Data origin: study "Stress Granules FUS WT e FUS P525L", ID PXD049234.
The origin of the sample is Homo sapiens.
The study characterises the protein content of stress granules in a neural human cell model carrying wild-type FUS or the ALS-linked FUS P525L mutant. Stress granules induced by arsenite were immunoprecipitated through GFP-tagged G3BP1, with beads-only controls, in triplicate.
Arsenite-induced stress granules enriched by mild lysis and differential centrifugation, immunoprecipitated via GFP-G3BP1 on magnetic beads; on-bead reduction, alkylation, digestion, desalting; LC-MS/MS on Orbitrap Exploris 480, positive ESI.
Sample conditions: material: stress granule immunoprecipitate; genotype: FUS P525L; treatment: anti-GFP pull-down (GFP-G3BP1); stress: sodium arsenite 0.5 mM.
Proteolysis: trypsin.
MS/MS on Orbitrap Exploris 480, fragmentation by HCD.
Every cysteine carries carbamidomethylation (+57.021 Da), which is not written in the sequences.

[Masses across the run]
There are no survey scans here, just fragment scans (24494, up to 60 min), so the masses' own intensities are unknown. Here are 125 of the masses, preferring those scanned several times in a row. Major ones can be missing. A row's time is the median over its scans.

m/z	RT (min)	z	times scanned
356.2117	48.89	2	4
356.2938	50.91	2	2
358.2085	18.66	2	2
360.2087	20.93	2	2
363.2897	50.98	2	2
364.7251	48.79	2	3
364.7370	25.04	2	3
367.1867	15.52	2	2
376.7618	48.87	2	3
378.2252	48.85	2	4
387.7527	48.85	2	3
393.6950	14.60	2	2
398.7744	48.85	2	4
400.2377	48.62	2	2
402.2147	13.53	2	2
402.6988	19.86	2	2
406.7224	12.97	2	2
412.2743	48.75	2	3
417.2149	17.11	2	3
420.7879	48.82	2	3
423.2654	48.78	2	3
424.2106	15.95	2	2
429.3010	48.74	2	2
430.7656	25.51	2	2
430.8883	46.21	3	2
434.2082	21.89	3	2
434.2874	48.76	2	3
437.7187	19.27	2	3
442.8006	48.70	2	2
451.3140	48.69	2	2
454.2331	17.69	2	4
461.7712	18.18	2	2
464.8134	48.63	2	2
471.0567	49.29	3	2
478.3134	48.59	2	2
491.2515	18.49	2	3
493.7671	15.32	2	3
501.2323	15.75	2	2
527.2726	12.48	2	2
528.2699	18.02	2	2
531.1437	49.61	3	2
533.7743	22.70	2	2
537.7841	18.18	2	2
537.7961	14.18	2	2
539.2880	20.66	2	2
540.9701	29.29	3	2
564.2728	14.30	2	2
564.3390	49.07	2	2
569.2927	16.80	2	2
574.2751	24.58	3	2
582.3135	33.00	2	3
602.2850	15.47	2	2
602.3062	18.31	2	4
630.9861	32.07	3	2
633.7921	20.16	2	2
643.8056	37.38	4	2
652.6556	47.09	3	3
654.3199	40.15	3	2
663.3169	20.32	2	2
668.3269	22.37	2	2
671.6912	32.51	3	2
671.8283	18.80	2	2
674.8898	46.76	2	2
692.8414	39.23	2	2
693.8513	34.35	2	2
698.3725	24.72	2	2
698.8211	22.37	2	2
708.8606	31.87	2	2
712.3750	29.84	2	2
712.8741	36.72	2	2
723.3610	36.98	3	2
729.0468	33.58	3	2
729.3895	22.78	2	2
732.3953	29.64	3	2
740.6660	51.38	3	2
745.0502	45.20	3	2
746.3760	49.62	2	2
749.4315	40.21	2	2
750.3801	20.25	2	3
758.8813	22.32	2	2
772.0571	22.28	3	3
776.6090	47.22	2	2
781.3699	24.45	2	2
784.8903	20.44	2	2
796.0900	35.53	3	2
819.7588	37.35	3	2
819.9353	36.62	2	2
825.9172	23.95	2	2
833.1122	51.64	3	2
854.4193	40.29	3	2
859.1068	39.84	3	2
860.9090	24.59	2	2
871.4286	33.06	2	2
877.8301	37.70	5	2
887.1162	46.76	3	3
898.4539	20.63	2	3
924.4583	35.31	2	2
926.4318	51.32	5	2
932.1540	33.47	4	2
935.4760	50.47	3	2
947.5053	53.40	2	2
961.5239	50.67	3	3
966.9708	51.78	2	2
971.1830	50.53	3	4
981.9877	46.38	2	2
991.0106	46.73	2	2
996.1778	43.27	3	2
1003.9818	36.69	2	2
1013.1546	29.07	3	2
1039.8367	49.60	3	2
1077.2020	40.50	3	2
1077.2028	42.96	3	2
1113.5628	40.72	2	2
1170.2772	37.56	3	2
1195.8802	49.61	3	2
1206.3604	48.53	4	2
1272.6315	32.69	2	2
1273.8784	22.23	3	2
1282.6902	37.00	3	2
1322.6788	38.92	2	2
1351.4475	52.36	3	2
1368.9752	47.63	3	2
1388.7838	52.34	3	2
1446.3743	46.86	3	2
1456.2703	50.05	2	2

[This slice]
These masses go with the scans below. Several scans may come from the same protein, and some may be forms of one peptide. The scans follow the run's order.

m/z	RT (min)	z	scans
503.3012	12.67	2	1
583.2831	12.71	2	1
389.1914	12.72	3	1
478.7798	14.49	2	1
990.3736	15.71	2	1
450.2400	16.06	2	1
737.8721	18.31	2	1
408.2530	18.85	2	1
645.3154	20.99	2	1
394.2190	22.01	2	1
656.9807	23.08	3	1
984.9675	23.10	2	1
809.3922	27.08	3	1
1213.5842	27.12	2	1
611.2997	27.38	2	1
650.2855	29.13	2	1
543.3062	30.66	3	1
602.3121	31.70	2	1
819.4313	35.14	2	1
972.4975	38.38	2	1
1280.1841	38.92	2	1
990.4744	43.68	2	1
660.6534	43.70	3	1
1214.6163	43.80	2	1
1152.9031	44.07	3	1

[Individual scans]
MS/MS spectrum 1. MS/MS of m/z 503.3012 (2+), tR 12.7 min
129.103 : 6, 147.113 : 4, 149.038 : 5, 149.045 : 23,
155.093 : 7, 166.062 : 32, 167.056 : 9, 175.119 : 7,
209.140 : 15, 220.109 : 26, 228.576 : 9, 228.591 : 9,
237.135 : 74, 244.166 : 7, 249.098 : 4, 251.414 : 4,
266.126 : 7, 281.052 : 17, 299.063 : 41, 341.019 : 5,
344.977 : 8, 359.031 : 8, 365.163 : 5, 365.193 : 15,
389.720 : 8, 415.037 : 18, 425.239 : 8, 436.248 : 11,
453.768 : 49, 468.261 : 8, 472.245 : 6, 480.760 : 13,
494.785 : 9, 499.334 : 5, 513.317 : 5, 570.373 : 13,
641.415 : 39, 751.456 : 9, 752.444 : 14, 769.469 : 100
Suggested sequence: VHQAAVRPK [very strong, 99%]
Labelled peaks:
129.103 : 6 [y1-H2O+], 147.113 : 4 [y1+], 149.038 : 5 [none], 149.045 : 23 [none],
155.093 : 7 [none], 166.062 : 32 [none], 167.056 : 9 [none], 175.119 : 7 [none],
209.140 : 15 [a2+], 220.109 : 26 [none], 228.576 : 9 [none], 228.591 : 9 [none],
237.135 : 74 [b2+], 244.166 : 7 [y2+], 249.098 : 4 [none], 251.414 : 4 [none],
266.126 : 7 [HQ internal], 281.052 : 17 [none], 299.063 : 41 [none], 341.019 : 5 [none],
344.977 : 8 [none], 359.031 : 8 [none], 365.163 : 5 [none], 365.193 : 15 [b3+],
389.720 : 8 [none], 415.037 : 18 [none], 425.239 : 8 [none], 436.248 : 11 [none],
453.768 : 49 [y8++], 468.261 : 8 [none], 472.245 : 6 [none], 480.760 : 13 [none],
494.785 : 9 [parent-NH3++], 499.334 : 5 [y4+], 513.317 : 5 [none], 570.373 : 13 [y5+],
641.415 : 39 [y6+], 751.456 : 9 [none], 752.444 : 14 [y7-NH3+], 769.469 : 100 [y7+]

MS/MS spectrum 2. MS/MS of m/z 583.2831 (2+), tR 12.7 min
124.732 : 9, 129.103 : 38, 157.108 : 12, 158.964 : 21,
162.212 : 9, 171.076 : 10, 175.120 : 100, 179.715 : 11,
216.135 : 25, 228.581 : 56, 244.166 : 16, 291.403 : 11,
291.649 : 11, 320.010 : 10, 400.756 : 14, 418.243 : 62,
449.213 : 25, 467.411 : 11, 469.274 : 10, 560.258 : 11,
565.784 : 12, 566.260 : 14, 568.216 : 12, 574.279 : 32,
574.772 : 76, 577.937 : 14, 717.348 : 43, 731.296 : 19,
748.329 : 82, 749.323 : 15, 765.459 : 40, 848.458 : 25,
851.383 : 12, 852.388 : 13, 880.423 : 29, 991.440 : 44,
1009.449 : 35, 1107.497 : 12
Suggested sequence: RYEPSDKDR [strong, 95%]
Labelled peaks:
124.732 : 9 [none], 129.103 : 38 [none], 157.108 : 12 [y1-H2O+], 158.964 : 21 [none],
162.212 : 9 [none], 171.076 : 10 [none], 175.120 : 100 [y1+], 179.715 : 11 [none],
216.135 : 25 [none], 228.581 : 56 [none], 244.166 : 16 [none], 291.403 : 11 [none],
291.649 : 11 [none], 320.010 : 10 [none], 400.756 : 14 [none], 418.243 : 62 [y3+],
449.213 : 25 [b3+], 467.411 : 11 [none], 469.274 : 10 [none], 560.258 : 11 [none],
565.784 : 12 [none], 566.260 : 14 [none], 568.216 : 12 [none], 574.279 : 32 [parent-H2O++],
574.772 : 76 [parent-NH3++], 577.937 : 14 [none], 717.348 : 43 [y6+], 731.296 : 19 [b6-NH3+],
748.329 : 82 [b6+], 749.323 : 15 [none], 765.459 : 40 [none], 848.458 : 25 [none],
851.383 : 12 [none], 852.388 : 13 [none], 880.423 : 29 [none], 991.440 : 44 [b8+],
1009.449 : 35 [y8+], 1107.497 : 12 [none]

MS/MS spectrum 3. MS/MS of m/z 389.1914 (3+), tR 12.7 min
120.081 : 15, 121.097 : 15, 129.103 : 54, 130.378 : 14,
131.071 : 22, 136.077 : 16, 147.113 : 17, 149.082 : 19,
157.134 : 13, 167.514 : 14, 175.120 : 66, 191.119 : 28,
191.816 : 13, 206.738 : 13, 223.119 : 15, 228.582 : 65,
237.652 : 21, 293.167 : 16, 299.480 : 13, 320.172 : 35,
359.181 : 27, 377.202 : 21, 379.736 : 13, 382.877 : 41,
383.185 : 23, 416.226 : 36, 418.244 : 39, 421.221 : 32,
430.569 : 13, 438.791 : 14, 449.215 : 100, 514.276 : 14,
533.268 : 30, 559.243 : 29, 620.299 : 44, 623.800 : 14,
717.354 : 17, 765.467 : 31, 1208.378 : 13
Same neutral mass as scan 2, at another charge and at about the same time. The peaks in common include that scan's b3+, y1+, y3+ and y6+.
Suggested sequence: RYEPSDKDR [very strong, 99%]
Labelled peaks:
120.081 : 15 [none], 121.097 : 15 [none], 129.103 : 54 [none], 130.378 : 14 [none],
131.071 : 22 [none], 136.077 : 16 [immonium Y], 147.113 : 17 [none], 149.082 : 19 [none],
157.134 : 13 [none], 167.514 : 14 [none], 175.120 : 66 [y1+], 191.119 : 28 [none],
191.816 : 13 [none], 206.738 : 13 [none], 223.119 : 15 [none], 228.582 : 65 [none],
237.652 : 21 [none], 293.167 : 16 [none], 299.480 : 13 [none], 320.172 : 35 [b2+],
359.181 : 27 [y6++], 377.202 : 21 [none], 379.736 : 13 [none], 382.877 : 41 [none],
383.185 : 23 [parent-H2O+++], 416.226 : 36 [none], 418.244 : 39 [y3+], 421.221 : 32 [a3+],
430.569 : 13 [none], 438.791 : 14 [none], 449.215 : 100 [b3+], 514.276 : 14 [none],
533.268 : 30 [y4+], 559.243 : 29 [none], 620.299 : 44 [y5+], 623.800 : 14 [none],
717.354 : 17 [y6+], 765.467 : 31 [none], 1208.378 : 13 [none]

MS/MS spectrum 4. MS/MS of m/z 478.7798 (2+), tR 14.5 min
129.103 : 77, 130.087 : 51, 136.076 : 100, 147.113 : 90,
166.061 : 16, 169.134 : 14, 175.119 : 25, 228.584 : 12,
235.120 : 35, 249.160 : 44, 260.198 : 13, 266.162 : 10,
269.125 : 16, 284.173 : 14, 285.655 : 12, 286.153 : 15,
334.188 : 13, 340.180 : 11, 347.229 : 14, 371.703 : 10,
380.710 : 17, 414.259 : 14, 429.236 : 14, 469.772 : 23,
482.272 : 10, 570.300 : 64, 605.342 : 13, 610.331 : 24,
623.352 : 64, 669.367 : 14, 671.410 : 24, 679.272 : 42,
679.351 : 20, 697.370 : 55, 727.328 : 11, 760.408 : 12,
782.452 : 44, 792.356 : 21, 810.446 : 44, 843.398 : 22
Suggested sequence: ERPVQSLK [very strong, 99%]
Labelled peaks:
129.103 : 77 [y1-H2O+], 130.087 : 51 [y1-NH3+], 136.076 : 100 [none], 147.113 : 90 [y1+],
166.061 : 16 [none], 169.134 : 14 [none], 175.119 : 25 [none], 228.584 : 12 [none],
235.120 : 35 [none], 249.160 : 44 [none], 260.198 : 13 [y2+], 266.162 : 10 [none],
269.125 : 16 [b2-NH3+], 284.173 : 14 [none], 285.655 : 12 [none], 286.153 : 15 [b2+],
334.188 : 13 [none], 340.180 : 11 [b6-H2O++], 347.229 : 14 [y3+], 371.703 : 10 [none],
380.710 : 17 [none], 414.259 : 14 [y7++], 429.236 : 14 [none], 469.772 : 23 [parent-H2O++],
482.272 : 10 [b4+], 570.300 : 64 [none], 605.342 : 13 [none], 610.331 : 24 [b5+],
623.352 : 64 [none], 669.367 : 14 [a6+], 671.410 : 24 [y6+], 679.272 : 42 [none],
679.351 : 20 [b6-H2O+], 697.370 : 55 [b6+], 727.328 : 11 [none], 760.408 : 12 [none],
782.452 : 44 [a7+], 792.356 : 21 [none], 810.446 : 44 [b7+], 843.398 : 22 [none]

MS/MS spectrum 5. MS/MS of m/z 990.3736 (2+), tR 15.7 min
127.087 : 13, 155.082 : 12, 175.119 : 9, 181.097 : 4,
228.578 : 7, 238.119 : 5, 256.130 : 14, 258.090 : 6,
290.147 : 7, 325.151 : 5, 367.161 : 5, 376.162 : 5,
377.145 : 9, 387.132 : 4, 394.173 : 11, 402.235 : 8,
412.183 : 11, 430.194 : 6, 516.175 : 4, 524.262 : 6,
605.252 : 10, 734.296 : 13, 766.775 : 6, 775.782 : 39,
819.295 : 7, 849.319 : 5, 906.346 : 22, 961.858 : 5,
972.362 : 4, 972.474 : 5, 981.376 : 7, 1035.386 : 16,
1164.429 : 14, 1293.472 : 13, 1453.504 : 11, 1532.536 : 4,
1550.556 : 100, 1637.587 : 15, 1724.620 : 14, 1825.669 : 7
Suggested sequence: GPTSSPCEEEGDEGEEDR [very strong, 99%]
Labelled peaks:
127.087 : 13 [a2+], 155.082 : 12 [b2+], 175.119 : 9 [y1+], 181.097 : 4 [none],
228.578 : 7 [none], 238.119 : 5 [b3-H2O+], 256.130 : 14 [b3+], 258.090 : 6 [PC internal],
290.147 : 7 [y2+], 325.151 : 5 [b4-H2O+], 367.161 : 5 [none], 376.162 : 5 [none],
377.145 : 9 [none], 387.132 : 4 [PCE internal], 394.173 : 11 [none], 402.235 : 8 [none],
412.183 : 11 [b5-H2O+], 430.194 : 6 [b5+], 516.175 : 4 [PCEE internal], 524.262 : 6 [none],
605.252 : 10 [y5+], 734.296 : 13 [y6+], 766.775 : 6 [y13-H2O++], 775.782 : 39 [y13++],
819.295 : 7 [y14++], 849.319 : 5 [y7+], 906.346 : 22 [y8+], 961.858 : 5 [y17++],
972.362 : 4 [none], 972.474 : 5 [none], 981.376 : 7 [parent-H2O++], 1035.386 : 16 [y9+],
1164.429 : 14 [y10+], 1293.472 : 13 [y11+], 1453.504 : 11 [y12+], 1532.536 : 4 [y13-H2O+],
1550.556 : 100 [y13+], 1637.587 : 15 [y14+], 1724.620 : 14 [y15+], 1825.669 : 7 [y16+]

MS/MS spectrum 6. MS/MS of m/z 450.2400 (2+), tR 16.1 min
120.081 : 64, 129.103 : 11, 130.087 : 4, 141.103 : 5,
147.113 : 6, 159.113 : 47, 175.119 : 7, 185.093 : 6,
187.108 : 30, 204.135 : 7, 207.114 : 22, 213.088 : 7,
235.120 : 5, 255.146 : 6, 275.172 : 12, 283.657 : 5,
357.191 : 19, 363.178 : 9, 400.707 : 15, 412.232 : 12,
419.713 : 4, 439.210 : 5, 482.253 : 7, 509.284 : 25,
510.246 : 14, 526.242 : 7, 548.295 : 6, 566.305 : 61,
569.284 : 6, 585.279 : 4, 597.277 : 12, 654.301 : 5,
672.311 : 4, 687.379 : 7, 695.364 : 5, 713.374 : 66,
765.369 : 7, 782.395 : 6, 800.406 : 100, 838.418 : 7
Suggested sequence: VSFGPHAGK [very strong, 99%]
Labelled peaks:
120.081 : 64 [immonium F], 129.103 : 11 [y1-H2O+], 130.087 : 4 [y1-NH3+], 141.103 : 5 [none],
147.113 : 6 [y1+], 159.113 : 47 [a2+], 175.119 : 7 [none], 185.093 : 6 [none],
187.108 : 30 [b2+], 204.135 : 7 [y2+], 207.114 : 22 [none], 213.088 : 7 [none],
235.120 : 5 [PH internal], 255.146 : 6 [y5++], 275.172 : 12 [y3+], 283.657 : 5 [y6++],
357.191 : 19 [y7++], 363.178 : 9 [GPHA internal], 400.707 : 15 [y8++], 412.232 : 12 [y4+],
419.713 : 4 [none], 439.210 : 5 [FGPH internal], 482.253 : 7 [none], 509.284 : 25 [y5+],
510.246 : 14 [none], 526.242 : 7 [none], 548.295 : 6 [none], 566.305 : 61 [y6+],
569.284 : 6 [none], 585.279 : 4 [none], 597.277 : 12 [none], 654.301 : 5 [none],
672.311 : 4 [none], 687.379 : 7 [none], 695.364 : 5 [none], 713.374 : 66 [y7+],
765.369 : 7 [none], 782.395 : 6 [y8-H2O+], 800.406 : 100 [y8+], 838.418 : 7 [none]

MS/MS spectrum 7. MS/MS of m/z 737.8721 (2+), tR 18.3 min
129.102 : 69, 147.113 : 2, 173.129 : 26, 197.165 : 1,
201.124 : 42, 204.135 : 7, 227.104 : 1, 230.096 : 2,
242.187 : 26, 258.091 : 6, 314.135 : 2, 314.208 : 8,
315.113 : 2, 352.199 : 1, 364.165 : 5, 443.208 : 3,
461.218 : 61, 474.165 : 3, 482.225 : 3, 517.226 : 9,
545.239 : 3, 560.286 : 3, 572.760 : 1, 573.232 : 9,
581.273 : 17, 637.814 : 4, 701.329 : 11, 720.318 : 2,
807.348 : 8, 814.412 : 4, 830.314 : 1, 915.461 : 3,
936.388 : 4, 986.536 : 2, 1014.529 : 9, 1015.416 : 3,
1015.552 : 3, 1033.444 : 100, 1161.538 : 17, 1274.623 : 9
Suggested sequence: TVIKPESCVPCGK [very strong, 99%]
Labelled peaks:
129.102 : 69 [y1-H2O+], 147.113 : 2 [y1+], 173.129 : 26 [a2+], 197.165 : 1 [none],
201.124 : 42 [b2+], 204.135 : 7 [y2+], 227.104 : 1 [PE internal], 230.096 : 2 [PC-CO internal],
242.187 : 26 [IK internal], 258.091 : 6 [PC internal], 314.135 : 2 [PES internal], 314.208 : 8 [b3+],
315.113 : 2 [PCG internal], 352.199 : 1 [none], 364.165 : 5 [y3+], 443.208 : 3 [y4-H2O+],
461.218 : 61 [y4+], 474.165 : 3 [PESC internal], 482.225 : 3 [none], 517.226 : 9 [y9++],
545.239 : 3 [none], 560.286 : 3 [y5+], 572.760 : 1 [y10-NH3++], 573.232 : 9 [PESCV internal],
581.273 : 17 [y10++], 637.814 : 4 [y11++], 701.329 : 11 [none], 720.318 : 2 [y6+],
807.348 : 8 [y7+], 814.412 : 4 [none], 830.314 : 1 [none], 915.461 : 3 [b8+],
936.388 : 4 [y8+], 986.536 : 2 [a9+], 1014.529 : 9 [b9+], 1015.416 : 3 [none],
1015.552 : 3 [none], 1033.444 : 100 [y9+], 1161.538 : 17 [y10+], 1274.623 : 9 [y11+]

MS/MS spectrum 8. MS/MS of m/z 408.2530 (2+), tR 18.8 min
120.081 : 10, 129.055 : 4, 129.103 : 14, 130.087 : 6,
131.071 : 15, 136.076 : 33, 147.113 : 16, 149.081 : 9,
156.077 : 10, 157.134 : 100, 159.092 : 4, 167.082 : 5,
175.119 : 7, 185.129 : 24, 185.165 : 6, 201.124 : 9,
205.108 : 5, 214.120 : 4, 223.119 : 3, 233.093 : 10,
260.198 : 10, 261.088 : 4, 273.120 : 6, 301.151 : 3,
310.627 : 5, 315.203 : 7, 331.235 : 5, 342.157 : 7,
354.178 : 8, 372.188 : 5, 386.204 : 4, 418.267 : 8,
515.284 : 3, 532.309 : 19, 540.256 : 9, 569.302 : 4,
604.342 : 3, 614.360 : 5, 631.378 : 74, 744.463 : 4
Suggested sequence: AIVNSALK [very strong, 99%]
Labelled peaks:
120.081 : 10 [none], 129.055 : 4 [none], 129.103 : 14 [y1-H2O+], 130.087 : 6 [y1-NH3+],
131.071 : 15 [none], 136.076 : 33 [none], 147.113 : 16 [y1+], 149.081 : 9 [none],
156.077 : 10 [none], 157.134 : 100 [a2+], 159.092 : 4 [none], 167.082 : 5 [none],
175.119 : 7 [none], 185.129 : 24 [b2+], 185.165 : 6 [none], 201.124 : 9 [y4-NH3++],
205.108 : 5 [none], 214.120 : 4 [VN internal], 223.119 : 3 [none], 233.093 : 10 [none],
260.198 : 10 [y2+], 261.088 : 4 [none], 273.120 : 6 [NSA internal], 301.151 : 3 [VNS internal],
310.627 : 5 [none], 315.203 : 7 [none], 331.235 : 5 [y3+], 342.157 : 7 [none],
354.178 : 8 [none], 372.188 : 5 [VNSA internal], 386.204 : 4 [NSAL internal], 418.267 : 8 [y4+],
515.284 : 3 [y5-NH3+], 532.309 : 19 [y5+], 540.256 : 9 [none], 569.302 : 4 [none],
604.342 : 3 [none], 614.360 : 5 [none], 631.378 : 74 [y6+], 744.463 : 4 [y7+]

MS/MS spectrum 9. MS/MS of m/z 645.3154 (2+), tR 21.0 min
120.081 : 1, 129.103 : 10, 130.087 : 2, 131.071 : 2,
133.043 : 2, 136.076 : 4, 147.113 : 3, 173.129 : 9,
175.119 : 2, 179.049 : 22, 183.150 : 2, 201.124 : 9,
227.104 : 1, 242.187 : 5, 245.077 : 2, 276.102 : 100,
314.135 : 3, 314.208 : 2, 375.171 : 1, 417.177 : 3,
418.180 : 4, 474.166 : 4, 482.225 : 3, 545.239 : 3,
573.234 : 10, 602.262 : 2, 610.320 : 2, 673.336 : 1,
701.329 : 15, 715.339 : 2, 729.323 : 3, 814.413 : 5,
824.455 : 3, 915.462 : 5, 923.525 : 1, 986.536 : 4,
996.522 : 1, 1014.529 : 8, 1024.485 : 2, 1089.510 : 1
Relative to scan 7, the neutral mass is about 185.11 Da lighter. The peaks in common include that scan's b2+, b3+, b8+ and b9+. Moved by the same mass: that scan's y3+ to 179.049 (y1+ here), y4+ to 276.102 (y2+ here), y5+ to 375.171 (y3+ here), y11+ to 1089.510 (y9+ here).
Suggested sequence: TVIKPESCVPC [very strong, 99%]
Labelled peaks:
120.081 : 1 [none], 129.103 : 10 [none], 130.087 : 2 [none], 131.071 : 2 [none],
133.043 : 2 [immonium C(cam)], 136.076 : 4 [none], 147.113 : 3 [none], 173.129 : 9 [a2+],
175.119 : 2 [none], 179.049 : 22 [y1+], 183.150 : 2 [none], 201.124 : 9 [b2+],
227.104 : 1 [PE internal], 242.187 : 5 [IK internal], 245.077 : 2 [none], 276.102 : 100 [y2+],
314.135 : 3 [PES internal], 314.208 : 2 [b3+], 375.171 : 1 [y3+], 417.177 : 3 [none],
418.180 : 4 [none], 474.166 : 4 [PESC internal], 482.225 : 3 [none], 545.239 : 3 [none],
573.234 : 10 [PESCV internal], 602.262 : 2 [none], 610.320 : 2 [none], 673.336 : 1 [none],
701.329 : 15 [none], 715.339 : 2 [none], 729.323 : 3 [none], 814.413 : 5 [none],
824.455 : 3 [none], 915.462 : 5 [b8+], 923.525 : 1 [none], 986.536 : 4 [a9+],
996.522 : 1 [b9-H2O+], 1014.529 : 8 [b9+], 1024.485 : 2 [none], 1089.510 : 1 [y9+]

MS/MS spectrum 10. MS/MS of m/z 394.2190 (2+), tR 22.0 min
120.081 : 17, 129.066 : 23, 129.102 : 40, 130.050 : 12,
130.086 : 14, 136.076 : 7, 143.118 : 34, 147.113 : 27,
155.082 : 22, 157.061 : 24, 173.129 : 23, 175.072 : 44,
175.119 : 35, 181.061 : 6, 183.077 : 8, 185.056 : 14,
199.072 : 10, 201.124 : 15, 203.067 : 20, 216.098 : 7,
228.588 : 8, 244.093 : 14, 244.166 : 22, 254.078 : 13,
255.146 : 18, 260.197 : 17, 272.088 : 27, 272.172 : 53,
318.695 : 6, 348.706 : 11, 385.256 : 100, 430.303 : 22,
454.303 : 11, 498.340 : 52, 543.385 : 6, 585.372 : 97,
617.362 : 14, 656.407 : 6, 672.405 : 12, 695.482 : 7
Suggested sequence: DSSPLLR [strong, 90%]
Labelled peaks:
120.081 : 17 [none], 129.066 : 23 [none], 129.102 : 40 [none], 130.050 : 12 [none],
130.086 : 14 [none], 136.076 : 7 [none], 143.118 : 34 [none], 147.113 : 27 [none],
155.082 : 22 [none], 157.061 : 24 [none], 173.129 : 23 [none], 175.072 : 44 [a2+],
175.119 : 35 [y1+], 181.061 : 6 [none], 183.077 : 8 [none], 185.056 : 14 [b2-H2O+],
199.072 : 10 [none], 201.124 : 15 [none], 203.067 : 20 [b2+], 216.098 : 7 [none],
228.588 : 8 [none], 244.093 : 14 [none], 244.166 : 22 [none], 254.078 : 13 [none],
255.146 : 18 [none], 260.197 : 17 [none], 272.088 : 27 [b3-H2O+], 272.172 : 53 [none],
318.695 : 6 [none], 348.706 : 11 [none], 385.256 : 100 [none], 430.303 : 22 [none],
454.303 : 11 [none], 498.340 : 52 [y4+], 543.385 : 6 [none], 585.372 : 97 [y5+],
617.362 : 14 [none], 656.407 : 6 [none], 672.405 : 12 [y6+], 695.482 : 7 [none]

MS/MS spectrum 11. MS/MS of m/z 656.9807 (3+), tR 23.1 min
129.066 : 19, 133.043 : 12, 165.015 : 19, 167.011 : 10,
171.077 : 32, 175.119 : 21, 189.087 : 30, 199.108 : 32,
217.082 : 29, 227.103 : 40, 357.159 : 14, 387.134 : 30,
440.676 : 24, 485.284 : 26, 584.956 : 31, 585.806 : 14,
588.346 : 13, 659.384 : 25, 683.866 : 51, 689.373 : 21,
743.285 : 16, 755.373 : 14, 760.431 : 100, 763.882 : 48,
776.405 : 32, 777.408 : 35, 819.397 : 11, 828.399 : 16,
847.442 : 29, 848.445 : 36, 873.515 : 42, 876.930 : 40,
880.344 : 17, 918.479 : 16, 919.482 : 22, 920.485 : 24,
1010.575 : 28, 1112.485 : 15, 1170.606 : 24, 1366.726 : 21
Suggested sequence: TDPECPVCHITATQAIR [very strong, 99%]
Labelled peaks:
129.066 : 19 [none], 133.043 : 12 [immonium C(cam)], 165.015 : 19 [none], 167.011 : 10 [none],
171.077 : 32 [none], 175.119 : 21 [y1+], 189.087 : 30 [a2+], 199.108 : 32 [PE-CO internal],
217.082 : 29 [b2+], 227.103 : 40 [PE internal], 357.159 : 14 [CPV internal], 387.134 : 30 [PEC internal],
440.676 : 24 [none], 485.284 : 26 [none], 584.956 : 31 [y15+++], 585.806 : 14 [y10++],
588.346 : 13 [y5+], 659.384 : 25 [y6+], 683.866 : 51 [y12++], 689.373 : 21 [none],
743.285 : 16 [PECPVC internal], 755.373 : 14 [y13-NH3++], 760.431 : 100 [y7+], 763.882 : 48 [y13++],
776.405 : 32 [none], 777.408 : 35 [none], 819.397 : 11 [y14-H2O++], 828.399 : 16 [y14++],
847.442 : 29 [none], 848.445 : 36 [none], 873.515 : 42 [y8+], 876.930 : 40 [y15++],
880.344 : 17 [none], 918.479 : 16 [none], 919.482 : 22 [none], 920.485 : 24 [none],
1010.575 : 28 [y9+], 1112.485 : 15 [none], 1170.606 : 24 [y10+], 1366.726 : 21 [y12+]

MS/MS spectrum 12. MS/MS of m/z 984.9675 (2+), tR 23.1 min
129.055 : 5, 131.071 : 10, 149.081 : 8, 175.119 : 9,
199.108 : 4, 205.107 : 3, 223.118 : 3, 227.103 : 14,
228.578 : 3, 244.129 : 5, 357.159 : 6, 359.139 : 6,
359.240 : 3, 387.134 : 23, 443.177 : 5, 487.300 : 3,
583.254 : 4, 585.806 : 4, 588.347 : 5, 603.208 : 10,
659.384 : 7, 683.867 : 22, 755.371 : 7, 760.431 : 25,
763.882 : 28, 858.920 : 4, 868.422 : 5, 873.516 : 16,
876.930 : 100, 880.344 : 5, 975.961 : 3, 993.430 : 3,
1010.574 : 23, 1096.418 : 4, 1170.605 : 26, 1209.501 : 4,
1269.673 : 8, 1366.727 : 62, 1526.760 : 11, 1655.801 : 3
Same neutral mass as scan 11, in a different charge state and at about the same time. Recurring here: that scan's y8+, y9+, y10+, y10++, y12+, y12++, y13++ and y15++.
Suggested sequence: TDPECPVCHITATQAIR [very strong, 99%]
Labelled peaks:
129.055 : 5 [none], 131.071 : 10 [none], 149.081 : 8 [none], 175.119 : 9 [y1+],
199.108 : 4 [PE-CO internal], 205.107 : 3 [none], 223.118 : 3 [none], 227.103 : 14 [PE internal],
228.578 : 3 [none], 244.129 : 5 [none], 357.159 : 6 [CPV internal], 359.139 : 6 [none],
359.240 : 3 [y3+], 387.134 : 23 [PEC internal], 443.177 : 5 [b4+], 487.300 : 3 [y4+],
583.254 : 4 [PECPV internal], 585.806 : 4 [y10++], 588.347 : 5 [y5+], 603.208 : 10 [b5+],
659.384 : 7 [y6+], 683.867 : 22 [y12++], 755.371 : 7 [y13-NH3++], 760.431 : 25 [y7+],
763.882 : 28 [y13++], 858.920 : 4 [none], 868.422 : 5 [y15-NH3++], 873.516 : 16 [y8+],
876.930 : 100 [y15++], 880.344 : 5 [none], 975.961 : 3 [parent-H2O++], 993.430 : 3 [none],
1010.574 : 23 [y9+], 1096.418 : 4 [b9+], 1170.605 : 26 [y10+], 1209.501 : 4 [b10+],
1269.673 : 8 [y11+], 1366.727 : 62 [y12+], 1526.760 : 11 [y13+], 1655.801 : 3 [y14+]

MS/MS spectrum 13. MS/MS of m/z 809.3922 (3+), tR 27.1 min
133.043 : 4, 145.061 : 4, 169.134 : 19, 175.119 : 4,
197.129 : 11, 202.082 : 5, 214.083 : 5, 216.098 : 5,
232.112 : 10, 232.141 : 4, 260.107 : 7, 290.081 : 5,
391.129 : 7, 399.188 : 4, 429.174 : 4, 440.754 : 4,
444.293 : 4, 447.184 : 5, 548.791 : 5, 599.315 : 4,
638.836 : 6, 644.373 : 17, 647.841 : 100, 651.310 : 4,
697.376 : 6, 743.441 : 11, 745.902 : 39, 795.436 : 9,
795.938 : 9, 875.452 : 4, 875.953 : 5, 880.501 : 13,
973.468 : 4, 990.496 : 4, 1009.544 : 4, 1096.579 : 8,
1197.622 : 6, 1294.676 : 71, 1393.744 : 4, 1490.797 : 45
Suggested sequence: GSSNTTECVPVPTSEHVAEIVGR [very strong, 99%]
Labelled peaks:
133.043 : 4 [immonium C(cam)], 145.061 : 4 [b2+], 169.134 : 19 [VP-CO internal], 175.119 : 4 [y1+],
197.129 : 11 [VP internal], 202.082 : 5 [SN internal], 214.083 : 5 [b3-H2O+], 216.098 : 5 [NT internal],
232.112 : 10 [CV-CO internal], 232.141 : 4 [y2+], 260.107 : 7 [CV internal], 290.081 : 5 [EC internal],
391.129 : 7 [TEC internal], 399.188 : 4 [none], 429.174 : 4 [b5-H2O+], 440.754 : 4 [y8++],
444.293 : 4 [y4+], 447.184 : 5 [b5+], 548.791 : 5 [y10++], 599.315 : 4 [y11++],
638.836 : 6 [y12-H2O++], 644.373 : 17 [y6+], 647.841 : 100 [y12++], 651.310 : 4 [PTSEHV internal],
697.376 : 6 [y13++], 743.441 : 11 [y7+], 745.902 : 39 [y14++], 795.436 : 9 [y15++],
795.938 : 9 [y15++ isotope], 875.452 : 4 [y16++], 875.953 : 5 [y16++ isotope], 880.501 : 13 [y8+],
973.468 : 4 [none], 990.496 : 4 [y18++], 1009.544 : 4 [y9+], 1096.579 : 8 [y10+],
1197.622 : 6 [y11+], 1294.676 : 71 [y12+], 1393.744 : 4 [y13+], 1490.797 : 45 [y14+]

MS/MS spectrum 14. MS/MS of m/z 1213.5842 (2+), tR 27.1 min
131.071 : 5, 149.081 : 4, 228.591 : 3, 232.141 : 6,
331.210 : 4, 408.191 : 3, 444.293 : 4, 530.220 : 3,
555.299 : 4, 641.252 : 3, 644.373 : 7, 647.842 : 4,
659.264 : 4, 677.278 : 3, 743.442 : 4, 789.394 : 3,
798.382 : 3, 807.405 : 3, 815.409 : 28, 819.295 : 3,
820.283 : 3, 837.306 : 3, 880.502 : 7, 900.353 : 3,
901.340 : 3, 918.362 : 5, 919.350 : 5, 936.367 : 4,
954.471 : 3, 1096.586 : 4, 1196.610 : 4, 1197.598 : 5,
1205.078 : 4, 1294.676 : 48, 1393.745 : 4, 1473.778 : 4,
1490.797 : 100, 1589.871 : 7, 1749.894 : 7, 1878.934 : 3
Same neutral mass as scan 13, at another charge and at about the same time. Recurring here: scan 13's y6+, y7+, y8+, y10+, y12+, y12++, y13+ and y14+.
Suggested sequence: GSSNTTECVPVPTSEHVAEIVGR [very strong, 99%]
Labelled peaks:
131.071 : 5 [none], 149.081 : 4 [none], 228.591 : 3 [none], 232.141 : 6 [y2+],
331.210 : 4 [y3+], 408.191 : 3 [none], 444.293 : 4 [y4+], 530.220 : 3 [b6-H2O+],
555.299 : 4 [none], 641.252 : 3 [none], 644.373 : 7 [y6+], 647.842 : 4 [y12++],
659.264 : 4 [b7-H2O+], 677.278 : 3 [b7+], 743.442 : 4 [y7+], 789.394 : 3 [none],
798.382 : 3 [none], 807.405 : 3 [none], 815.409 : 28 [none], 819.295 : 3 [b8-H2O+],
820.283 : 3 [b8-NH3+], 837.306 : 3 [b8+], 880.502 : 7 [y8+], 900.353 : 3 [none],
901.340 : 3 [none], 918.362 : 5 [b9-H2O+], 919.350 : 5 [b9-NH3+], 936.367 : 4 [b9+],
954.471 : 3 [none], 1096.586 : 4 [y10+], 1196.610 : 4 [none], 1197.598 : 5 [none],
1205.078 : 4 [parent-NH3++], 1294.676 : 48 [y12+], 1393.745 : 4 [y13+], 1473.778 : 4 [y14-NH3+],
1490.797 : 100 [y14+], 1589.871 : 7 [y15+], 1749.894 : 7 [y16+], 1878.934 : 3 [y17+]

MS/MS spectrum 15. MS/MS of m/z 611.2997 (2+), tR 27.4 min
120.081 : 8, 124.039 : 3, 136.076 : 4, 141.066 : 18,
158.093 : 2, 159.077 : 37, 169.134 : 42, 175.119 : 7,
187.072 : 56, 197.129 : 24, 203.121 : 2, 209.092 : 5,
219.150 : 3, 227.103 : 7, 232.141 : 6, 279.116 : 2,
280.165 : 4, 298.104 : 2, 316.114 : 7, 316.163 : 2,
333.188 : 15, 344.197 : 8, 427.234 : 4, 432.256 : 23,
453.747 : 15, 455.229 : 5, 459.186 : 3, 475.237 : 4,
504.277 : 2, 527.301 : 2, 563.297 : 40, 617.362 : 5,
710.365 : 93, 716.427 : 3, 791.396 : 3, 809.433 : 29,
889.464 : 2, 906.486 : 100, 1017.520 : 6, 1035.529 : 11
Suggested sequence: GEEPVFMVTGR [very strong, 99%]
Labelled peaks:
120.081 : 8 [immonium F], 124.039 : 3 [none], 136.076 : 4 [none], 141.066 : 18 [none],
158.093 : 2 [y1-NH3+], 159.077 : 37 [a2+], 169.134 : 42 [PV-CO internal], 175.119 : 7 [y1+],
187.072 : 56 [b2+], 197.129 : 24 [PV internal], 203.121 : 2 [none], 209.092 : 5 [EP-H2O internal],
219.150 : 3 [none], 227.103 : 7 [EP internal], 232.141 : 6 [y2+], 279.116 : 2 [FM internal],
280.165 : 4 [none], 298.104 : 2 [b3-H2O+], 316.114 : 7 [b3+], 316.163 : 2 [y3-NH3+],
333.188 : 15 [y3+], 344.197 : 8 [PVF internal], 427.234 : 4 [none], 432.256 : 23 [y4+],
453.747 : 15 [y8++], 455.229 : 5 [none], 459.186 : 3 [none], 475.237 : 4 [PVFM internal],
504.277 : 2 [none], 527.301 : 2 [none], 563.297 : 40 [y5+], 617.362 : 5 [none],
710.365 : 93 [y6+], 716.427 : 3 [none], 791.396 : 3 [none], 809.433 : 29 [y7+],
889.464 : 2 [y8-NH3+], 906.486 : 100 [y8+], 1017.520 : 6 [y9-H2O+], 1035.529 : 11 [y9+]

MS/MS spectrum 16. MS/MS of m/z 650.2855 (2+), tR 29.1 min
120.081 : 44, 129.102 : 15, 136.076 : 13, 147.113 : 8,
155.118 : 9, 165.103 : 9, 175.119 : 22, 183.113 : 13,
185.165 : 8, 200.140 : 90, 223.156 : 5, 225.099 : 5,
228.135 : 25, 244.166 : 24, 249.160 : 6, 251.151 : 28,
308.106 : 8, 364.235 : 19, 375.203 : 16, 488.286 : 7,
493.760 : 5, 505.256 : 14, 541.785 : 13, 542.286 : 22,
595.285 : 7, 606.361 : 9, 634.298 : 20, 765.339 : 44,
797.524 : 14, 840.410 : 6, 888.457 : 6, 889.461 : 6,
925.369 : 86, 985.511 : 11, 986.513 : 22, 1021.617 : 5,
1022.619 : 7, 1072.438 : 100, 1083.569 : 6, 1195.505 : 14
Suggested sequence: NLFCMECAVR [very strong, 99%]
Labelled peaks:
120.081 : 44 [immonium F], 129.102 : 15 [none], 136.076 : 13 [none], 147.113 : 8 [none],
155.118 : 9 [none], 165.103 : 9 [none], 175.119 : 22 [y1+], 183.113 : 13 [none],
185.165 : 8 [none], 200.140 : 90 [a2+], 223.156 : 5 [none], 225.099 : 5 [none],
228.135 : 25 [b2+], 244.166 : 24 [none], 249.160 : 6 [none], 251.151 : 28 [none],
308.106 : 8 [FC internal], 364.235 : 19 [none], 375.203 : 16 [b3+], 488.286 : 7 [none],
493.760 : 5 [none], 505.256 : 14 [y4+], 541.785 : 13 [none], 542.286 : 22 [none],
595.285 : 7 [none], 606.361 : 9 [none], 634.298 : 20 [y5+], 765.339 : 44 [y6+],
797.524 : 14 [none], 840.410 : 6 [none], 888.457 : 6 [none], 889.461 : 6 [none],
925.369 : 86 [y7+], 985.511 : 11 [none], 986.513 : 22 [none], 1021.617 : 5 [none],
1022.619 : 7 [none], 1072.438 : 100 [y8+], 1083.569 : 6 [none], 1195.505 : 14 [none]

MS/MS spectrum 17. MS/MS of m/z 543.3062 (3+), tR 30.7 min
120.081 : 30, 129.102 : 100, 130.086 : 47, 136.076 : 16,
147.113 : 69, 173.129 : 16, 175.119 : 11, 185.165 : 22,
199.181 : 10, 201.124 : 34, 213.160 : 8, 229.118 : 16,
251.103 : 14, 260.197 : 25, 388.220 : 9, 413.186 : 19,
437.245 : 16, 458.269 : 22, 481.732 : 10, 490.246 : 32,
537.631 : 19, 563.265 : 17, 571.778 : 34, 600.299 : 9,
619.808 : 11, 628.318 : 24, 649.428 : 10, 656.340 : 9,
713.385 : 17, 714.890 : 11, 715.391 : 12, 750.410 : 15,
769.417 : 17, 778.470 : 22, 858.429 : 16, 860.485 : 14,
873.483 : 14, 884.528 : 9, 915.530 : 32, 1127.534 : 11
Suggested sequence: KADVDAIHEYLLLK [very strong, 99%]
Labelled peaks:
120.081 : 30 [none], 129.102 : 100 [y1-H2O+], 130.086 : 47 [y1-NH3+], 136.076 : 16 [immonium Y],
147.113 : 69 [y1+], 173.129 : 16 [none], 175.119 : 11 [none], 185.165 : 22 [none],
199.181 : 10 [none], 201.124 : 34 [none], 213.160 : 8 [none], 229.118 : 16 [none],
251.103 : 14 [none], 260.197 : 25 [y2+], 388.220 : 9 [none], 413.186 : 19 [none],
437.245 : 16 [none], 458.269 : 22 [y7++], 481.732 : 10 [b9-NH3++], 490.246 : 32 [b9++],
537.631 : 19 [parent-NH3+++], 563.265 : 17 [b10-NH3++], 571.778 : 34 [b10++], 600.299 : 9 [b6+],
619.808 : 11 [b11-NH3++], 628.318 : 24 [b11++], 649.428 : 10 [y5+], 656.340 : 9 [none],
713.385 : 17 [b7+], 714.890 : 11 [y12++], 715.391 : 12 [y12++ isotope], 750.410 : 15 [y13++],
769.417 : 17 [none], 778.470 : 22 [y6+], 858.429 : 16 [none], 860.485 : 14 [none],
873.483 : 14 [none], 884.528 : 9 [none], 915.530 : 32 [y7+], 1127.534 : 11 [none]

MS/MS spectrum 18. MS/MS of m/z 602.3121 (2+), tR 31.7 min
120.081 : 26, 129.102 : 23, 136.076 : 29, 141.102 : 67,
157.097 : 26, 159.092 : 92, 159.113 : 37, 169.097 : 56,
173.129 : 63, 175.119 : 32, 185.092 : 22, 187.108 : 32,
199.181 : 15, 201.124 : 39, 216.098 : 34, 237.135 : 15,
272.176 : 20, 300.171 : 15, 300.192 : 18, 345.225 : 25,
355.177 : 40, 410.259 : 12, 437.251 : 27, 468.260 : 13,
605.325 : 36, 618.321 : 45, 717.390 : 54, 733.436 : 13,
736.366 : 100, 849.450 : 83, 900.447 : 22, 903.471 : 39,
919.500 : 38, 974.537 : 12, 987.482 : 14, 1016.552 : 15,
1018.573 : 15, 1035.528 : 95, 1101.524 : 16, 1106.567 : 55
Suggested sequence: PAWLMSETLR [very strong, 99%]
Labelled peaks:
120.081 : 26 [none], 129.102 : 23 [none], 136.076 : 29 [none], 141.102 : 67 [a2+],
157.097 : 26 [none], 159.092 : 92 [immonium W], 159.113 : 37 [none], 169.097 : 56 [b2+],
173.129 : 63 [none], 175.119 : 32 [y1+], 185.092 : 22 [none], 187.108 : 32 [none],
199.181 : 15 [none], 201.124 : 39 [none], 216.098 : 34 [none], 237.135 : 15 [none],
272.176 : 20 [WL-CO internal], 300.171 : 15 [WL internal], 300.192 : 18 [none], 345.225 : 25 [none],
355.177 : 40 [b3+], 410.259 : 12 [none], 437.251 : 27 [none], 468.260 : 13 [b4+],
605.325 : 36 [y5+], 618.321 : 45 [none], 717.390 : 54 [none], 733.436 : 13 [none],
736.366 : 100 [y6+], 849.450 : 83 [y7+], 900.447 : 22 [none], 903.471 : 39 [none],
919.500 : 38 [none], 974.537 : 12 [none], 987.482 : 14 [none], 1016.552 : 15 [none],
1018.573 : 15 [none], 1035.528 : 95 [y8+], 1101.524 : 16 [none], 1106.567 : 55 [y9+]

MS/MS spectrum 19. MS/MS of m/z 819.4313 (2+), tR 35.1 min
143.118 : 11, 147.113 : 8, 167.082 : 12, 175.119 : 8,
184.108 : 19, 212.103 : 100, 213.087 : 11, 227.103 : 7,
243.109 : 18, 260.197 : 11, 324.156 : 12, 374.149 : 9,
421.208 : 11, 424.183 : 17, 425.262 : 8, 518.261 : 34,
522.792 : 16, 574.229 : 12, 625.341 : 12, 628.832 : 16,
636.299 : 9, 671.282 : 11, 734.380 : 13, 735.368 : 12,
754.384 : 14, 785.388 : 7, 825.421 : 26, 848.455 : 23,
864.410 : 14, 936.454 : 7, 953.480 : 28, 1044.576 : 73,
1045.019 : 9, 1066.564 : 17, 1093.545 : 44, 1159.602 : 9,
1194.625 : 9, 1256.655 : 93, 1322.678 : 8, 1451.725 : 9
Suggested sequence: AVPNPDPVTMLQDIK [very strong, 99%]
Labelled peaks:
143.118 : 11 [a2+], 147.113 : 8 [y1+], 167.082 : 12 [none], 175.119 : 8 [none],
184.108 : 19 [none], 212.103 : 100 [none], 213.087 : 11 [none], 227.103 : 7 [none],
243.109 : 18 [none], 260.197 : 11 [y2+], 324.156 : 12 [none], 374.149 : 9 [none],
421.208 : 11 [none], 424.183 : 17 [PNPD internal], 425.262 : 8 [none], 518.261 : 34 [none],
522.792 : 16 [y9++], 574.229 : 12 [none], 625.341 : 12 [none], 628.832 : 16 [y11++],
636.299 : 9 [none], 671.282 : 11 [none], 734.380 : 13 [y13++], 735.368 : 12 [none],
754.384 : 14 [none], 785.388 : 7 [none], 825.421 : 26 [none], 848.455 : 23 [y7+],
864.410 : 14 [none], 936.454 : 7 [none], 953.480 : 28 [none], 1044.576 : 73 [y9+],
1045.019 : 9 [none], 1066.564 : 17 [none], 1093.545 : 44 [none], 1159.602 : 9 [y10+],
1194.625 : 9 [none], 1256.655 : 93 [y11+], 1322.678 : 8 [none], 1451.725 : 9 [none]

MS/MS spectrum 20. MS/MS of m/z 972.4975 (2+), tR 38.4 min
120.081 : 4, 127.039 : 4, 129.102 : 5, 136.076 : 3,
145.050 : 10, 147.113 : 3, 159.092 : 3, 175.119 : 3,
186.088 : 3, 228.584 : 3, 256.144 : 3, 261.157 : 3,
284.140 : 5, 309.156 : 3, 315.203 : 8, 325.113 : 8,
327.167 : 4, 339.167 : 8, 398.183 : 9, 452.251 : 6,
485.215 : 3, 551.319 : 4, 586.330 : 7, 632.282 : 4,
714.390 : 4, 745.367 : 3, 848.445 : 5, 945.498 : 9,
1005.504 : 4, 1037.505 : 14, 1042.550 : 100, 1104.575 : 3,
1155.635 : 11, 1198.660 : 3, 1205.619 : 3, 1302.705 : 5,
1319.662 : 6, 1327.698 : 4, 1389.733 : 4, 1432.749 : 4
Suggested sequence: ANPTQLNTVEFLWDPAK [strong, 90%]
Labelled peaks:
120.081 : 4 [immonium F], 127.039 : 4 [none], 129.102 : 5 [y1-H2O+], 136.076 : 3 [none],
145.050 : 10 [none], 147.113 : 3 [y1+], 159.092 : 3 [immonium W], 175.119 : 3 [none],
186.088 : 3 [b2+], 228.584 : 3 [none], 256.144 : 3 [none], 261.157 : 3 [none],
284.140 : 5 [none], 309.156 : 3 [none], 315.203 : 8 [y3+], 325.113 : 8 [none],
327.167 : 4 [none], 339.167 : 8 [none], 398.183 : 9 [none], 452.251 : 6 [none],
485.215 : 3 [none], 551.319 : 4 [none], 586.330 : 7 [none], 632.282 : 4 [none],
714.390 : 4 [none], 745.367 : 3 [none], 848.445 : 5 [none], 945.498 : 9 [none],
1005.504 : 4 [y8+], 1037.505 : 14 [none], 1042.550 : 100 [none], 1104.575 : 3 [y9+],
1155.635 : 11 [none], 1198.660 : 3 [none], 1205.619 : 3 [y10+], 1302.705 : 5 [none],
1319.662 : 6 [y11+], 1327.698 : 4 [none], 1389.733 : 4 [none], 1432.749 : 4 [y12+]

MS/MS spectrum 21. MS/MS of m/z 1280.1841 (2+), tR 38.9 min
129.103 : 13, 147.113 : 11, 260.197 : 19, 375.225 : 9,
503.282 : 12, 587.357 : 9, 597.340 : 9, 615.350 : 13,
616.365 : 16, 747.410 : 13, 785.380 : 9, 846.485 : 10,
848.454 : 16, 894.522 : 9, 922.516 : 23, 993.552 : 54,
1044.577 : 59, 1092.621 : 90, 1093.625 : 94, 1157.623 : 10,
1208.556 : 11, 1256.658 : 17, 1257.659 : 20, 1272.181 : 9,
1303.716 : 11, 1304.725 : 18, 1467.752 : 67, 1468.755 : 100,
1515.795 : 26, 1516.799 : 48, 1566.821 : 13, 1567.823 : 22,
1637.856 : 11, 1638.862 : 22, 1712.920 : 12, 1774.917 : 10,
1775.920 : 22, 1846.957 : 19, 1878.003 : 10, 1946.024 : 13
Against scan 19, this peptide measures about 921.51 Da heavier. Shared peaks include that scan's y1+, y2+, y7+, y9+ and y11+.
Suggested sequence: VFGPTIVAHAVPNPDPVTMLQDIK [very strong, 99%]
Labelled peaks:
129.103 : 13 [y1-H2O+], 147.113 : 11 [y1+], 260.197 : 19 [y2+], 375.225 : 9 [y3+],
503.282 : 12 [y4+], 587.357 : 9 [a6+], 597.340 : 9 [b6-H2O+], 615.350 : 13 [b6+],
616.365 : 16 [y5+], 747.410 : 13 [y6+], 785.380 : 9 [none], 846.485 : 10 [none],
848.454 : 16 [y7+], 894.522 : 9 [a9+], 922.516 : 23 [b9+], 993.552 : 54 [b10+],
1044.577 : 59 [y9+], 1092.621 : 90 [b11+], 1093.625 : 94 [b11+ isotope], 1157.623 : 10 [none],
1208.556 : 11 [none], 1256.658 : 17 [y11+], 1257.659 : 20 [y11+ isotope], 1272.181 : 9 [none],
1303.716 : 11 [b13+], 1304.725 : 18 [none], 1467.752 : 67 [y13+], 1468.755 : 100 [y13+ isotope],
1515.795 : 26 [b15+], 1516.799 : 48 [none], 1566.821 : 13 [y14+], 1567.823 : 22 [y14+ isotope],
1637.856 : 11 [y15+], 1638.862 : 22 [none], 1712.920 : 12 [none], 1774.917 : 10 [y16+],
1775.920 : 22 [none], 1846.957 : 19 [none], 1878.003 : 10 [none], 1946.024 : 13 [none]

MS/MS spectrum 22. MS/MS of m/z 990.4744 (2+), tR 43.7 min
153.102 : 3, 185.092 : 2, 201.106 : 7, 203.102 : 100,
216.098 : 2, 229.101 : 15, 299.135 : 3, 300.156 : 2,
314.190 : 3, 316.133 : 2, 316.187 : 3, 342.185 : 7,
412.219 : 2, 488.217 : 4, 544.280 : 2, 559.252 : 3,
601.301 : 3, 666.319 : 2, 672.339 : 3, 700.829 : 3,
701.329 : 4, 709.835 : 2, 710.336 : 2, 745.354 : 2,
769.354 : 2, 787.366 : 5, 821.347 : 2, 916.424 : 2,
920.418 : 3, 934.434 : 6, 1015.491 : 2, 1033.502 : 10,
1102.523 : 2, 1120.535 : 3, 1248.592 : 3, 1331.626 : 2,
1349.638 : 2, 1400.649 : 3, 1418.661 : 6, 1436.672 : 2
Suggested sequence: IGEGMLADFVSQTSPMIPS [very strong, 99%]
Labelled peaks:
153.102 : 3 [b2-H2O+], 185.092 : 2 [y2-H2O+], 201.106 : 7 [PM-CO internal], 203.102 : 100 [y2+],
216.098 : 2 [SQ internal], 229.101 : 15 [PM internal], 299.135 : 3 [none], 300.156 : 2 [b3+],
314.190 : 3 [none], 316.133 : 2 [SPM internal], 316.187 : 3 [y3+], 342.185 : 7 [PMI internal],
412.219 : 2 [none], 488.217 : 4 [b5+], 544.280 : 2 [y5+], 559.252 : 3 [none],
601.301 : 3 [b6+], 666.319 : 2 [none], 672.339 : 3 [b7+], 700.829 : 3 [none],
701.329 : 4 [none], 709.835 : 2 [none], 710.336 : 2 [none], 745.354 : 2 [none],
769.354 : 2 [b8-H2O+], 787.366 : 5 [b8+], 821.347 : 2 [none], 916.424 : 2 [b9-H2O+],
920.418 : 3 [none], 934.434 : 6 [b9+], 1015.491 : 2 [b10-H2O+], 1033.502 : 10 [b10+],
1102.523 : 2 [b11-H2O+], 1120.535 : 3 [b11+], 1248.592 : 3 [b12+], 1331.626 : 2 [b13-H2O+],
1349.638 : 2 [b13+], 1400.649 : 3 [none], 1418.661 : 6 [b14-H2O+], 1436.672 : 2 [b14+]

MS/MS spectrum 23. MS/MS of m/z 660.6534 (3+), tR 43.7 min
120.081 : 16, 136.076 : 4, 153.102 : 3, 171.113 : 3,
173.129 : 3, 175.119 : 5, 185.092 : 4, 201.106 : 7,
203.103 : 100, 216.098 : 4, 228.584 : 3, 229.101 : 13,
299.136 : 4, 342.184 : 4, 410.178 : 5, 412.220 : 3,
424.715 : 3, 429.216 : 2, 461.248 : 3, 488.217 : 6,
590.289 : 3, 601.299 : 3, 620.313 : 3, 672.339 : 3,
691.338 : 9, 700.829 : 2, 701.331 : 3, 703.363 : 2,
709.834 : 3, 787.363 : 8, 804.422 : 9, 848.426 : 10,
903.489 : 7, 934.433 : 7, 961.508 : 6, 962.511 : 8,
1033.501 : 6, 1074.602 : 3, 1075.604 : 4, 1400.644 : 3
The same neutral mass as scan 22, at another charge and at about the same time. Recurring here: that scan's b5+, b6+, b7+, b8+, b9+, b10+ and y2+.
Suggested sequence: IGEGMLADFVSQTSPMIPS [strong, 90%]
Labelled peaks:
120.081 : 16 [immonium F], 136.076 : 4 [none], 153.102 : 3 [b2-H2O+], 171.113 : 3 [b2+],
173.129 : 3 [none], 175.119 : 5 [none], 185.092 : 4 [y2-H2O+], 201.106 : 7 [PM-CO internal],
203.103 : 100 [y2+], 216.098 : 4 [SQ internal], 228.584 : 3 [none], 229.101 : 13 [PM internal],
299.136 : 4 [none], 342.184 : 4 [PMI internal], 410.178 : 5 [none], 412.220 : 3 [none],
424.715 : 3 [none], 429.216 : 2 [y4-H2O+], 461.248 : 3 [none], 488.217 : 6 [b5+],
590.289 : 3 [none], 601.299 : 3 [b6+], 620.313 : 3 [none], 672.339 : 3 [b7+],
691.338 : 9 [none], 700.829 : 2 [none], 701.331 : 3 [none], 703.363 : 2 [none],
709.834 : 3 [none], 787.363 : 8 [b8+], 804.422 : 9 [none], 848.426 : 10 [none],
903.489 : 7 [none], 934.433 : 7 [b9+], 961.508 : 6 [none], 962.511 : 8 [none],
1033.501 : 6 [b10+], 1074.602 : 3 [none], 1075.604 : 4 [none], 1400.644 : 3 [none]

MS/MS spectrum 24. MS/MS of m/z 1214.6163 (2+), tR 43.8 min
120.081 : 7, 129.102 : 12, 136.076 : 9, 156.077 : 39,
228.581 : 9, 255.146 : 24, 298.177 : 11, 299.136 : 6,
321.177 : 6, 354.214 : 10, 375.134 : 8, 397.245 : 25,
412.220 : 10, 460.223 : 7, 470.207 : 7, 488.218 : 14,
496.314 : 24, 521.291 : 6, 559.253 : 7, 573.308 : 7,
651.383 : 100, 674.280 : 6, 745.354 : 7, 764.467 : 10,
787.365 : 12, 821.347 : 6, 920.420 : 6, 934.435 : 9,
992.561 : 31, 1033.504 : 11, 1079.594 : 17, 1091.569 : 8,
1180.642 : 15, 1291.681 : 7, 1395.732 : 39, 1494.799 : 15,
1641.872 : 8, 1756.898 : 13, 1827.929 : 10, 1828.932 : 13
Against scan 23, the neutral mass is about 448.28 Da heavier. Recurring here: scan 23's b5+, b8+, b9+ and b10+. Moved by the same mass: scan 23's y2+ to 651.383 (y6+ here).
Suggested sequence: IGEGMLADFVSQTSPMIPSIVVH [very strong, 99%]
Labelled peaks:
120.081 : 7 [immonium F], 129.102 : 12 [none], 136.076 : 9 [none], 156.077 : 39 [y1+],
228.581 : 9 [none], 255.146 : 24 [y2+], 298.177 : 11 [IPS internal], 299.136 : 6 [none],
321.177 : 6 [none], 354.214 : 10 [y3+], 375.134 : 8 [GEGM internal], 397.245 : 25 [PSIV internal],
412.220 : 10 [none], 460.223 : 7 [a5+], 470.207 : 7 [b5-H2O+], 488.218 : 14 [b5+],
496.314 : 24 [PSIVV internal], 521.291 : 6 [none], 559.253 : 7 [none], 573.308 : 7 [none],
651.383 : 100 [y6+], 674.280 : 6 [none], 745.354 : 7 [none], 764.467 : 10 [y7+],
787.365 : 12 [b8+], 821.347 : 6 [none], 920.420 : 6 [none], 934.435 : 9 [b9+],
992.561 : 31 [y9+], 1033.504 : 11 [b10+], 1079.594 : 17 [y10+], 1091.569 : 8 [none],
1180.642 : 15 [y11+], 1291.681 : 7 [y12-NH3+], 1395.732 : 39 [y13+], 1494.799 : 15 [y14+],
1641.872 : 8 [y15+], 1756.898 : 13 [y16+], 1827.929 : 10 [y17+], 1828.932 : 13 [y17+ isotope]

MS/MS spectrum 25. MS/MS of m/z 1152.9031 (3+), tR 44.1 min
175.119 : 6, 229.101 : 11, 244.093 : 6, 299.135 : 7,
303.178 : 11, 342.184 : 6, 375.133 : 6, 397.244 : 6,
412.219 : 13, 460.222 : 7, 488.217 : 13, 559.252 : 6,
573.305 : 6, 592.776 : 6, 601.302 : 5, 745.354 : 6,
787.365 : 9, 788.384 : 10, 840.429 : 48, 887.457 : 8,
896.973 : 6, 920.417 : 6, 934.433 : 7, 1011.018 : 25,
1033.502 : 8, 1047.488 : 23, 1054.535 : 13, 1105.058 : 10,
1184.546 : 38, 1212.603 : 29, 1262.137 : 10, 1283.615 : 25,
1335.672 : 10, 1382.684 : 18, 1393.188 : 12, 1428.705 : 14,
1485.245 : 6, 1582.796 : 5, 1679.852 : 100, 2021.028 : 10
Relative to scan 24, the neutral mass is about 1028.47 Da heavier. Shared peaks include scan 24's b5+, b8+, b9+ and b10+. Moved by the same mass: that scan's y1+ to 1184.546 (y9+ here), y2+ to 1283.615 (y10+ here), y3+ to 1382.684 (y11+ here), y6+ to 1679.852 (y14+ here), y9+ to 2021.028 (y17+ here).
Suggested sequence: IGEGMLADFVSQTSPMIPSIVVHCVNEIEQR [very strong, 99%]
Labelled peaks:
175.119 : 6 [y1+], 229.101 : 11 [PM internal], 244.093 : 6 [NE internal], 299.135 : 7 [none],
303.178 : 11 [y2+], 342.184 : 6 [PMI internal], 375.133 : 6 [GEGM internal], 397.244 : 6 [PSIV internal],
412.219 : 13 [none], 460.222 : 7 [a5+], 488.217 : 13 [b5+], 559.252 : 6 [none],
573.305 : 6 [a6+], 592.776 : 6 [y9++], 601.302 : 5 [b6+], 745.354 : 6 [none],
787.365 : 9 [b8+], 788.384 : 10 [y6+], 840.429 : 48 [y14++], 887.457 : 8 [y7+],
896.973 : 6 [y15++], 920.417 : 6 [none], 934.433 : 7 [b9+], 1011.018 : 25 [y17++],
1033.502 : 8 [b10+], 1047.488 : 23 [y8+], 1054.535 : 13 [y18++], 1105.058 : 10 [y19++],
1184.546 : 38 [y9+], 1212.603 : 29 [y21++], 1262.137 : 10 [y22++], 1283.615 : 25 [y10+],
1335.672 : 10 [y23++], 1382.684 : 18 [y11+], 1393.188 : 12 [y24++], 1428.705 : 14 [y25++],
1485.245 : 6 [y26++], 1582.796 : 5 [y13+], 1679.852 : 100 [y14+], 2021.028 : 10 [y17+]

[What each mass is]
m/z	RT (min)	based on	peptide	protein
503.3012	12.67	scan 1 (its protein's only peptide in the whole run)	VHQAAVRPK	SLX9 (rests on one peptide)
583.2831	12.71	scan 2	RYEPSDKDR	ZC3H18
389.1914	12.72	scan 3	RYEPSDKDR	ZC3H18
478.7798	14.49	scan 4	ERPVQSLK	PPHLN1
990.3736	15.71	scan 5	GPTSSPCEEEGDEGEEDR	ZC3H18
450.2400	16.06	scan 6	VSFGPHAGK	RPL14
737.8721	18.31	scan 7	TVIKPESCVPCGK	RACGAP1
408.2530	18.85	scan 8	AIVNSALK	SUN1
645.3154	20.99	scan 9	TVIKPESCVPC	RACGAP1
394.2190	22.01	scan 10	DSSPLLR	DDX41 (or a close relative)
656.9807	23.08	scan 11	TDPECPVCHITATQAIR	MEX3A
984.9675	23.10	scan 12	TDPECPVCHITATQAIR	MEX3A
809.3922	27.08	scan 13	GSSNTTECVPVPTSEHVAEIVGR	MEX3A
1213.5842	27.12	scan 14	GSSNTTECVPVPTSEHVAEIVGR	MEX3A
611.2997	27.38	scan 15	GEEPVFMVTGR	MEX3A
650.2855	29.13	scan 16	NLFCMECAVR	MEX3A
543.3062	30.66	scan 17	KADVDAIHEYLLLK	DDX41
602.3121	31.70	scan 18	PAWLMSETLR	CHPF2
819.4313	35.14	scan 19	AVPNPDPVTMLQDIK	RACGAP1
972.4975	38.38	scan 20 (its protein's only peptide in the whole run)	ANPTQLNTVEFLWDPAK	TFCP2 (rests on one peptide)
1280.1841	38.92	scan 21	VFGPTIVAHAVPNPDPVTMLQDIK	RACGAP1
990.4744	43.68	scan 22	IGEGMLADFVSQTSPMIPS	RACGAP1
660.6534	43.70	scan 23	IGEGMLADFVSQTSPMIPS	RACGAP1
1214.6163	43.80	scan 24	IGEGMLADFVSQTSPMIPSIVVH	RACGAP1
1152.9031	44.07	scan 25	IGEGMLADFVSQTSPMIPSIVVHCVNEIEQR	RACGAP1

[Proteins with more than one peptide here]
- Scans 2, 3 and 5: 2 peptides of Zinc finger CCCH domain-containing protein 18 (ZC3H18, Q86VM9). These scans cover residues 91-108 and 832-840 of its 953 residues.
- Scans 7, 9, 19, 21, 22, 23, 24 and 25: 7 peptides of Rac GTPase-activating protein 1 (RACGAP1, Q9H0H5). These scans cover residues 293-305, 346-376 and 499-522 of its 632 residues.
- Scans 10 and 17: 2 peptides of Probable ATP-dependent RNA helicase DDX41 (DDX41, Q9UJV9). These scans cover residues 287-293 and 442-455 of its 622 residues. 1 of the peptides could also come from a close relative.
- Scans 11, 12, 13, 14, 15 and 16: 4 peptides of RNA-binding protein MEX3A (MEX3A, A1L020). These scans cover residues 128-150, 172-182, 487-496 and 501-517 of its 520 residues.